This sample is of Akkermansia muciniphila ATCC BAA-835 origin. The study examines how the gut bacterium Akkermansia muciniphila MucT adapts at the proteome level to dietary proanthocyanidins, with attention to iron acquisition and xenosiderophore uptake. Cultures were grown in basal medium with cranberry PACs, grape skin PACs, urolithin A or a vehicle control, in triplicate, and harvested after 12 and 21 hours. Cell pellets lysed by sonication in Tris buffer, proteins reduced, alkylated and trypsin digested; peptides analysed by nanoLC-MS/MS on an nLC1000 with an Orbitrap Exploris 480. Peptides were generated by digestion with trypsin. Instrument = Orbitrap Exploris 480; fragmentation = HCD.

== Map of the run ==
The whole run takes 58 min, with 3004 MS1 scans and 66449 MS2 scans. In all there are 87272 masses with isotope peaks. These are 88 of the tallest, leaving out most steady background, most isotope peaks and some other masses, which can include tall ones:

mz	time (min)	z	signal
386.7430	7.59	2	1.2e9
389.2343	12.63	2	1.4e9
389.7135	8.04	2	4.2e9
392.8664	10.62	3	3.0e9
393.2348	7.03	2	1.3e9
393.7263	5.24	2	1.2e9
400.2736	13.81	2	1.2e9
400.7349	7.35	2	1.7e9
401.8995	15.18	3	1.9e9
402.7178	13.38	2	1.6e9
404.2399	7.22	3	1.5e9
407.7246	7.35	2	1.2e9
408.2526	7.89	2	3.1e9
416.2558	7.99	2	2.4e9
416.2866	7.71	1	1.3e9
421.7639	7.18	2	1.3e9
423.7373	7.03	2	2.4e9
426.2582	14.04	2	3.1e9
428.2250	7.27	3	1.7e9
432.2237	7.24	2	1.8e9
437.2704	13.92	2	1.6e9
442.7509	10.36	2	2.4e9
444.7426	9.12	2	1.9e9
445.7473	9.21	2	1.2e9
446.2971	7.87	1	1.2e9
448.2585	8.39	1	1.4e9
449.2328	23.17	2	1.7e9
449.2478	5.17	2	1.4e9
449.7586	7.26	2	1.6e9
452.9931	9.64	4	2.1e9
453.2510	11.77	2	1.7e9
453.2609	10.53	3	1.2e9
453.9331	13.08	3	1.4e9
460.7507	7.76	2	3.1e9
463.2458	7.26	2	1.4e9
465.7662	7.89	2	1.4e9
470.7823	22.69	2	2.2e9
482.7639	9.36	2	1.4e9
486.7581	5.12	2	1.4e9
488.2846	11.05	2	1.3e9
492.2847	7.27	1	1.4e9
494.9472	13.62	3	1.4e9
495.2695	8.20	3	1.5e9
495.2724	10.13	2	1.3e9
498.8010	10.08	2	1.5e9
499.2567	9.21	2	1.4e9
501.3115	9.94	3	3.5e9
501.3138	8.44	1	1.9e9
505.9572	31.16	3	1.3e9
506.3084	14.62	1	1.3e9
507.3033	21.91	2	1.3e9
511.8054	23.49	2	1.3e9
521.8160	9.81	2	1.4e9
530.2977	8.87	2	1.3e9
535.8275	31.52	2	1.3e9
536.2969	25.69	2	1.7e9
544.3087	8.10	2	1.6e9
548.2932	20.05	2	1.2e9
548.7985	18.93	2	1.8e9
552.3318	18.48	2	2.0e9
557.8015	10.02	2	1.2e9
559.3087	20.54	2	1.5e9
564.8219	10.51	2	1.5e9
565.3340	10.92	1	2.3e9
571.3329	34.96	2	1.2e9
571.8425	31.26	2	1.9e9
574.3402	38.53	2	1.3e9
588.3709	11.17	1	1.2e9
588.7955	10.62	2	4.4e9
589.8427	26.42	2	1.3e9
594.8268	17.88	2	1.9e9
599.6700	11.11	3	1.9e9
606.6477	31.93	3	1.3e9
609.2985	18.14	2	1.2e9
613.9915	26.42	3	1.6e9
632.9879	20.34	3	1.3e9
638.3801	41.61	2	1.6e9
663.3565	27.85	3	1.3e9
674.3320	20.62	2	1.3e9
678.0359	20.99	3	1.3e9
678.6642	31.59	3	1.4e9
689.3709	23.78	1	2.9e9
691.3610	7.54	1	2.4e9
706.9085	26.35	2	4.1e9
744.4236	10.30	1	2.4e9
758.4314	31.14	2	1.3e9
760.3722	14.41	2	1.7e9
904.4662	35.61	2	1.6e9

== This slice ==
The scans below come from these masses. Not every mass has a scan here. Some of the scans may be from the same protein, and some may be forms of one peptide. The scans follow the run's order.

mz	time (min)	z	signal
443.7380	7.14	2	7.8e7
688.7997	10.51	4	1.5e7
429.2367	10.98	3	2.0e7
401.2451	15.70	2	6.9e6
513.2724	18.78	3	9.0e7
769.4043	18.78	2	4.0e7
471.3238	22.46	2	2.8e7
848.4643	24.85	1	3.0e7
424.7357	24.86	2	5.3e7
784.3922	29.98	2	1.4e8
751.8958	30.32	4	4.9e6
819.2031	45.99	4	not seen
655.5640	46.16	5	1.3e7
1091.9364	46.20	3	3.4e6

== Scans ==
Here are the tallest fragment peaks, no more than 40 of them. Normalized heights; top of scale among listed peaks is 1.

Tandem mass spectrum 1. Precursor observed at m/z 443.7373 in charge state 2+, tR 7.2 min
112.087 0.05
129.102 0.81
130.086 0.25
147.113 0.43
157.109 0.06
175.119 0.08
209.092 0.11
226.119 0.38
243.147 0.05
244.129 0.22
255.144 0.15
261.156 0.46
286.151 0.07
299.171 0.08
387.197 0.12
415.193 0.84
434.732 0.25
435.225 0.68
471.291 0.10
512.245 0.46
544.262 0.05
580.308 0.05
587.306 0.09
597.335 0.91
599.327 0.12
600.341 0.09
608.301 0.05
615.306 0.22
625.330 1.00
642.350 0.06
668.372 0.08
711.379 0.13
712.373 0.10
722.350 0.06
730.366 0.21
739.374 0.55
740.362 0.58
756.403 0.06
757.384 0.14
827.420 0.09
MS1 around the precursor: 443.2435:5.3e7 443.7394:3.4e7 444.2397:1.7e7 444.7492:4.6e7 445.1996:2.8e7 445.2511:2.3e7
Fragment annotation: 175.119: y1 +R, 599.327: y6, 730.366: y7 +M, 244.129: b4 2+, 544.262: b5 +G, 615.306: b6 +A, 157.109: y1-H2O, 255.144: y2-NH3, 587.306: a6, 434.732: precursor-H2O 2+, 435.225: precursor-NH3 2+, 112.087: imm R-NH3
Plausible peptides: {"RMAQGAPR": "99%"}
Another precursor seems to contribute: REEPINK, 2+, precursor 443.24. Ions: 147.113: y1, 261.156: y2, 286.151: b2, 415.193: b3, 471.291: y4, 512.245: b4, 625.330: b5, 739.374: b6

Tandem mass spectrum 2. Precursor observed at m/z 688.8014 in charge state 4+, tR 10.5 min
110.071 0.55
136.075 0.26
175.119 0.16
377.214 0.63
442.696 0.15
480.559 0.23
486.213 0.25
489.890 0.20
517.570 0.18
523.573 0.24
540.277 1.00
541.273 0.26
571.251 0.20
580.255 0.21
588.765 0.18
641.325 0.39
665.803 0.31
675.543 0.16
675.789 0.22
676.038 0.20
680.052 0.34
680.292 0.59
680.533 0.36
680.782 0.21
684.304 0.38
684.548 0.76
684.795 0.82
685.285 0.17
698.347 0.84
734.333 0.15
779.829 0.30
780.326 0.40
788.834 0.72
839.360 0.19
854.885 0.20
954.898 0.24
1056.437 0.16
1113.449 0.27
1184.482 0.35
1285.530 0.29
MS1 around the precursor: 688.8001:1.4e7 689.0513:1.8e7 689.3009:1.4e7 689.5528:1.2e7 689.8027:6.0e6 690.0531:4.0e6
Fragment annotation: nothing assigned
Plausible peptides: none found

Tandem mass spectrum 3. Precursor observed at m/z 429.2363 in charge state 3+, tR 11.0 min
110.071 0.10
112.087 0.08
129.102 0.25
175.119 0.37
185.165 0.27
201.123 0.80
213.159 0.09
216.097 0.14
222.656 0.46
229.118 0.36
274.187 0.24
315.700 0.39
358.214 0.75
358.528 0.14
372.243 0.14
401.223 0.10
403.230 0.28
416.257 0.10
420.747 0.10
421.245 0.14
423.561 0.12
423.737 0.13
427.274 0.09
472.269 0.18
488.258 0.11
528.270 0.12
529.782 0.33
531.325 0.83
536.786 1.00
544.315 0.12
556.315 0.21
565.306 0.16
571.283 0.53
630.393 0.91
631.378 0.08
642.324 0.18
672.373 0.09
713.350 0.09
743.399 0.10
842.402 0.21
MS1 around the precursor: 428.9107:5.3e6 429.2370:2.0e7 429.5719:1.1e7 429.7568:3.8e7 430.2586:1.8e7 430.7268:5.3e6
Fragment annotation: 175.119: y1 +R, 222.656: y3 2+ +IR, 358.214: y6 2+ +AAE, 472.269: y8 2+ +LD, 529.782: y9 2+ +D, 571.283: b5, 642.324: b6 +A, 713.350: b7 +A, 842.402: b8 +E, 427.274: y3-NH3, 556.315: y4-NH3, 423.561: precursor-NH3 3+, 112.087: imm R-NH3
Plausible peptides: {"ARDLDAAEIRR": "99%"}

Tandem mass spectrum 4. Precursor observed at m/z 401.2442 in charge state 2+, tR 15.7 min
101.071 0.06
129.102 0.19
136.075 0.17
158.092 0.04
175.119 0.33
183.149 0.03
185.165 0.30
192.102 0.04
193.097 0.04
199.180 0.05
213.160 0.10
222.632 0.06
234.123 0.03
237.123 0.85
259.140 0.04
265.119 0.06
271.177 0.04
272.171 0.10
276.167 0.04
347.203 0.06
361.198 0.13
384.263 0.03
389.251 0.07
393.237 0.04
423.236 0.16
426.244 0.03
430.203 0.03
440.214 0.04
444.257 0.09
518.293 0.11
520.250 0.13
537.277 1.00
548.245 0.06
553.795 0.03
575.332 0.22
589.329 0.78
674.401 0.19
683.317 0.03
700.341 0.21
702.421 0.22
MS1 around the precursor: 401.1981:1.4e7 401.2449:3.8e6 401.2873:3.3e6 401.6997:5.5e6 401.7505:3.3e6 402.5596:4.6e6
Fragment annotation: 175.119: y1 +R, 389.251: y3 +TI, 518.293: y4 +E, 589.329: y5 +A, 702.421: y6 +L, 213.160: b2 +VL, 158.092: y1-NH3, 271.177: y2-NH3, 185.165: a2
Plausible peptides: {"VLAETIR": "75%", "VLAETLR": "20%"}

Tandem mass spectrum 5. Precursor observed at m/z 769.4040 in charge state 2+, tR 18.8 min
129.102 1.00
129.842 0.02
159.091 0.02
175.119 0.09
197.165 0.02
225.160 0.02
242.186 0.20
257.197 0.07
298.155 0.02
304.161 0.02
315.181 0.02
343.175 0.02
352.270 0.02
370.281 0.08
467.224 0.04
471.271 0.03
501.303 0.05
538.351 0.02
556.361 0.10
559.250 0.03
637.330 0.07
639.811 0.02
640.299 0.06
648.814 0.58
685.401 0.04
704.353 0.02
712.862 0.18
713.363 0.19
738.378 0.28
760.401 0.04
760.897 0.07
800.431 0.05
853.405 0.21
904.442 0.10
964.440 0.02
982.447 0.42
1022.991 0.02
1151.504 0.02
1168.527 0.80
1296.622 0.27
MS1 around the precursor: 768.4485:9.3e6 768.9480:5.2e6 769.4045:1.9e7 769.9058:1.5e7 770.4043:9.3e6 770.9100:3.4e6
Fragment annotation: 175.119: y1 +R, 304.161: y2 +E, 467.224: y3 +Y, 637.330: y5 +GL, 738.378: y6 +T, 853.405: y7 +D, 982.447: y8 +E, 1168.527: y9 +W, 1296.622: y10 +K, 648.814: y10 2+, 712.862: y11 2+ +K, 242.186: b2 +LK, 370.281: b3 +K, 556.361: b4 +W, 685.401: b5 +E, 800.431: b6 +D, 964.440: y8-H2O, 1151.504: y9-NH3, 639.811: y10-H2O 2+, 640.299: y10-NH3 2+, 704.353: y11-NH3 2+, 225.160: b2-NH3, 352.270: b3-H2O, 538.351: b4-H2O, 760.401: precursor-H2O 2+, 760.897: precursor-NH3 2+, 257.197: internal KK, 315.181: internal KW, 559.250: internal KWED, 159.091: imm W, 713.363: y11 2+ iso1
Plausible peptides: {"LKKWEDTGLYER": "99%"}

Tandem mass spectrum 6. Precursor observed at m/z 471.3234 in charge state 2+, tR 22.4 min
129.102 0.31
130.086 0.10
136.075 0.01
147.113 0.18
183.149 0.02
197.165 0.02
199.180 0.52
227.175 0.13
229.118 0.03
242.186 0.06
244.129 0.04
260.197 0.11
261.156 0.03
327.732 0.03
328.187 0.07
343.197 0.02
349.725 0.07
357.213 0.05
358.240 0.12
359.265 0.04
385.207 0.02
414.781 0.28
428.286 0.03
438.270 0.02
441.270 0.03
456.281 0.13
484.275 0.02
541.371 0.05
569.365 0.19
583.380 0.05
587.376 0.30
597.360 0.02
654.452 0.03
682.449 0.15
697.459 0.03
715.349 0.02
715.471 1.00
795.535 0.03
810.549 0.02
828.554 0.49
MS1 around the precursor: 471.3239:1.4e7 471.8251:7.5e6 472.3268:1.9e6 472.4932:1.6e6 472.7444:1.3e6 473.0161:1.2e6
Fragment annotation: 147.113: y1 +K, 260.197: y2 +L, 359.265: y3 +V, 587.376: y5 +DL, 715.471: y6 +K, 358.240: y6 2+, 828.554: y7 +L, 414.781: y7 2+, 227.175: b2 +IL, 583.380: b5 +KDL, 682.449: b6 +V, 795.535: b7 +L, 129.102: y1-H2O, 130.086: y1-NH3, 242.186: y2-H2O, 569.365: y5-H2O, 697.459: y6-H2O, 349.725: y6-NH3 2+, 810.549: y7-H2O, 199.180: a2, 654.452: a6, 229.118: internal DL, 244.129: internal KD, 328.187: internal DLV, 357.213: internal LKD, 441.270: internal DLVL, 456.281: internal KDLV
Plausible peptides: {"ILKDLVLK": "99%"}

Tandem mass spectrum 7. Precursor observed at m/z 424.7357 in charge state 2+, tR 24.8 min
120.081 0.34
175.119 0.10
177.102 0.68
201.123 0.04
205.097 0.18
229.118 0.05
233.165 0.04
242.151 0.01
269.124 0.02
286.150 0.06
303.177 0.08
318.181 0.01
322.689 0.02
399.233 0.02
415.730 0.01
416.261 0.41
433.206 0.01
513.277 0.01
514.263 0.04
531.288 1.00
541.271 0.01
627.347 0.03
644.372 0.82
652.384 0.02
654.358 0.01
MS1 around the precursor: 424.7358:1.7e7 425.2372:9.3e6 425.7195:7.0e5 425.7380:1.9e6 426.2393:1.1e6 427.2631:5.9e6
Fragment annotation: 175.119: y1 +R, 303.177: y2 +Q, 416.261: y3 +I, 531.288: y4 +D, 644.372: y5 +I, 322.689: y5 2+, 205.097: b2 +GF, 318.181: b3 +I, 433.206: b4 +D, 286.150: y2-NH3, 399.233: y3-NH3, 513.277: y4-H2O, 514.263: y4-NH3, 627.347: y5-NH3, 177.102: a2, 415.730: precursor-H2O 2+, 201.123: internal ID-CO, 229.118: internal ID, 242.151: internal IQ, 120.081: imm F
Plausible peptides: {"GFIDIQR": "99%"}

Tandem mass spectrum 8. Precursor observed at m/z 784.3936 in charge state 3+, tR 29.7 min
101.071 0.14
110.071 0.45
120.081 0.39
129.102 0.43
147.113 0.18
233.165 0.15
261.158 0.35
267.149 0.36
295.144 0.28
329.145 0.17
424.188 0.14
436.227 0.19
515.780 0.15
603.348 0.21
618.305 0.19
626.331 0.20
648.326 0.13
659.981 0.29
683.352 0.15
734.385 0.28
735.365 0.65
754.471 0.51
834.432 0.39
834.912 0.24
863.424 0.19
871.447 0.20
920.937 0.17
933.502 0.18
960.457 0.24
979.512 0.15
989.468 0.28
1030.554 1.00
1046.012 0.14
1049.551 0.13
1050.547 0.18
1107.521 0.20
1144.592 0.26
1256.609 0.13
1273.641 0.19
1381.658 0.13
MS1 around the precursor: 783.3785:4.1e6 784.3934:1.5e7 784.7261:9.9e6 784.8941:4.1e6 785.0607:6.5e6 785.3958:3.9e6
Fragment annotation: 147.113: y1 +K, 603.348: y6, 734.385: y7 +M, 871.447: y8 +H, 436.227: y8 2+, 1256.609: y12, 834.912: y16 2+, 863.424: y17 2+ +G, 920.937: y18 2+ +D, 659.981: y19 3+ +H, 261.158: b2 +FL, 626.331: b5 +LHD, 683.352: b6 +G, 1381.658: b13, 989.468: b19 2+, 1046.012: b20 2+ +L, 129.102: y1-H2O, 233.165: a2, 110.071: imm H, 120.081: imm F
Plausible peptides: {"FLLHDGPPFANGDVHMGTALNK": "99%"}
Another precursor seems to contribute: FFENPVVSSAVESR, 2+, precursor 784.39. Ions: 295.144: b2, 424.188: b3, 735.365: y7, 834.432: y8, 933.502: y9, 1030.554: y10, 1144.592: y11, 1273.641: y12

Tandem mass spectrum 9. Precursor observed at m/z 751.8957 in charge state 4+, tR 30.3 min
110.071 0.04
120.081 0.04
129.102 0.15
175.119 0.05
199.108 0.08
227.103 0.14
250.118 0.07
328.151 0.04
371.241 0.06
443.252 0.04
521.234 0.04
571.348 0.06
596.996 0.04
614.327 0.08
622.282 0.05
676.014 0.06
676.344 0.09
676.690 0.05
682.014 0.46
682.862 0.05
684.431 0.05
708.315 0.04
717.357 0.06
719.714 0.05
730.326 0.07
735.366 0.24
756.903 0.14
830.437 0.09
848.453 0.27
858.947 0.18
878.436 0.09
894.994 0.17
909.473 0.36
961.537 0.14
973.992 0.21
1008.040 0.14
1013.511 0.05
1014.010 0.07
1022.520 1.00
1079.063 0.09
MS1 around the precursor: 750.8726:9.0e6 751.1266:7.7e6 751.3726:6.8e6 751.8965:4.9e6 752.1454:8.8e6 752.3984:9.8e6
Fragment annotation: 175.119: y1 +R, 371.241: y3 +PV, 614.327: y5 +NE, 756.903: y13 2+, 830.437: y14 2+ +F, 858.947: y15 2+ +G, 909.473: y16 2+ +T, 973.992: y17 2+ +E, 1022.520: y18 2+ +P, 682.014: y18 3+, 1079.063: y19 2+ +L, 719.714: y19 3+, 521.234: b4, 622.282: b5 +T, 735.366: b6 +I, 848.453: b7 +L, 961.537: b8 +L, 1013.511: y18-H2O 2+, 1014.010: y18-NH3 2+, 717.357: b6-H2O, 250.118: a2, 199.108: internal PE-CO, 227.103: internal PE, 328.151: internal PET, 443.252: internal DTIL, 120.081: imm F
Plausible peptides: {"NYKDTILLPETGFPMRGDLTKNEPVR": "99%"}

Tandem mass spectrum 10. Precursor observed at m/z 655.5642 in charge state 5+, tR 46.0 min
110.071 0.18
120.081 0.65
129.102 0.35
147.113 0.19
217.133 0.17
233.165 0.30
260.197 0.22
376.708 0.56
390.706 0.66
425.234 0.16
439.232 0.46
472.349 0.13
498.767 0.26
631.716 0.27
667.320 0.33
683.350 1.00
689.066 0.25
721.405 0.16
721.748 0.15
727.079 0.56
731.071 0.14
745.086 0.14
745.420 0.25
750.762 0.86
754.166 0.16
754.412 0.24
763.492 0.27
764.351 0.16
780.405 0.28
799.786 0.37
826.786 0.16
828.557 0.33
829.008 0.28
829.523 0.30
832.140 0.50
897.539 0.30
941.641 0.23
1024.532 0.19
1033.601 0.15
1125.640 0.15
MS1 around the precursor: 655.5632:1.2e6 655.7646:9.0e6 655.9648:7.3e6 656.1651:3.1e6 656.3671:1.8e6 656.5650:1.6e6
Compared with scan 8, this peptide measures about 922.63 Da heavier. Recurring here: scan 8's b6 and y1. Shifted by that mass, divided by the ion's charge: scan 8's y8 2+ to 897.539 (y16 2+ here).
Fragment annotation: 147.113: y1 +K, 260.197: y2 +L, 472.349: y4 +LV, 828.557: y7 +LKD, 941.641: y8 +I, 763.492: y14 2+, 829.008: y15 2+ +M, 897.539: y16 2+ +H, 631.716: y17 3+ +V, 689.066: y19 3+ +GD, 727.079: y20 3+ +N, 1125.640: y21 2+ +A, 750.762: y21 3+, 799.786: y22 3+ +F, 832.140: y23 3+ +P, 683.350: b6, 780.405: b7 +P, 390.706: b7 2+, 439.232: b8 2+ +P, 1024.532: b9 +F, 129.102: y1-H2O, 233.165: a2, 110.071: imm H, 120.081: imm F
Plausible peptides: {"FLLHDGPPFANGDVHMGTALNKILKDLVLK": "99%"}

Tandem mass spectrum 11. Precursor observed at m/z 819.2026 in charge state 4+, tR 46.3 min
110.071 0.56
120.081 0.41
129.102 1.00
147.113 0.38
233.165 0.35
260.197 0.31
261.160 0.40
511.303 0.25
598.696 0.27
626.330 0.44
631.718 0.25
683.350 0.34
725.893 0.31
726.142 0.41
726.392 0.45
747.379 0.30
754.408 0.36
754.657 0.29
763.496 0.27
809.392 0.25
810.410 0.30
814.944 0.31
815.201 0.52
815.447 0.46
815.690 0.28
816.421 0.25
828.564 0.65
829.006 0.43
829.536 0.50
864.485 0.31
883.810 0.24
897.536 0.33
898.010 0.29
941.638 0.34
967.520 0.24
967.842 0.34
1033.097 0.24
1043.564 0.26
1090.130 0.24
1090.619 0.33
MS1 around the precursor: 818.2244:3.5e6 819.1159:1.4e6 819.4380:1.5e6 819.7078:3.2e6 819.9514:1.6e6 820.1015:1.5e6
The same neutral mass as scan 10, at another charge and at about the same time. Recurring here: scan 10's y1, y2, y7, y8, y14 2+, y15 2+, y16 2+ and y17 3+.
Fragment annotation: 147.113: y1 +K, 260.197: y2 +L, 828.564: y7, 941.638: y8 +I, 763.496: y14 2+, 829.006: y15 2+ +M, 897.536: y16 2+ +H, 598.696: y16 3+, 631.718: y17 3+ +V, 1033.097: y19 2+ +GD, 1090.130: y20 2+ +N, 864.485: y24 3+, 967.520: y27 3+ +HDG, 725.893: y27 4+, 261.160: b2 +FL, 511.303: b4 +LH, 626.330: b5 +D, 683.350: b6 +G, 809.392: b15 2+, 129.102: y1-H2O, 233.165: a2, 814.944: precursor-NH3 4+, 110.071: imm H, 120.081: imm F, 726.142: y27 4+ iso1, 726.392: y27 4+ iso2, 815.201: precursor-NH3 4+ iso1, 815.447: precursor-NH3 4+ iso2
Plausible peptides: {"FLLHDGPPFANGDVHMGTALNKILKDLVLK": "99%"}

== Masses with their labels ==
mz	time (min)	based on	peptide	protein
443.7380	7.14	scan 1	RMAQGAPR	ileS
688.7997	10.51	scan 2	no label	-
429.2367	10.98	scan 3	ARDLDAAEIRR	ileS
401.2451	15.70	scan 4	VLAETIR (I or L uncertain)	a variant or close relative of ileS
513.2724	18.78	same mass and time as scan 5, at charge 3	LKKWEDTGLYER	ileS
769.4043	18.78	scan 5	LKKWEDTGLYER	ileS
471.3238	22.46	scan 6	ILKDLVLK	ileS
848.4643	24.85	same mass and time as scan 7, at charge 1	GFIDIQR	ileS
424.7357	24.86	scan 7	GFIDIQR	ileS
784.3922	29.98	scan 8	FLLHDGPPFANGDVHMGTALNK	ileS
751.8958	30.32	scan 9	NYKDTILLPETGFPMRGDLTKNEPVR	ileS
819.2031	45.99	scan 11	FLLHDGPPFANGDVHMGTALNKILKDLVLK	ileS
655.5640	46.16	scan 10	FLLHDGPPFANGDVHMGTALNKILKDLVLK	ileS
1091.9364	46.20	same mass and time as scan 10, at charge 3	FLLHDGPPFANGDVHMGTALNKILKDLVLK	ileS

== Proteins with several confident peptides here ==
- Scans 1, 3, 4, 5, 6, 7, 8, 9, 10 and 11: 9 peptides of Isoleucine--tRNA ligase (ileS, B2UM84) or of its close relatives.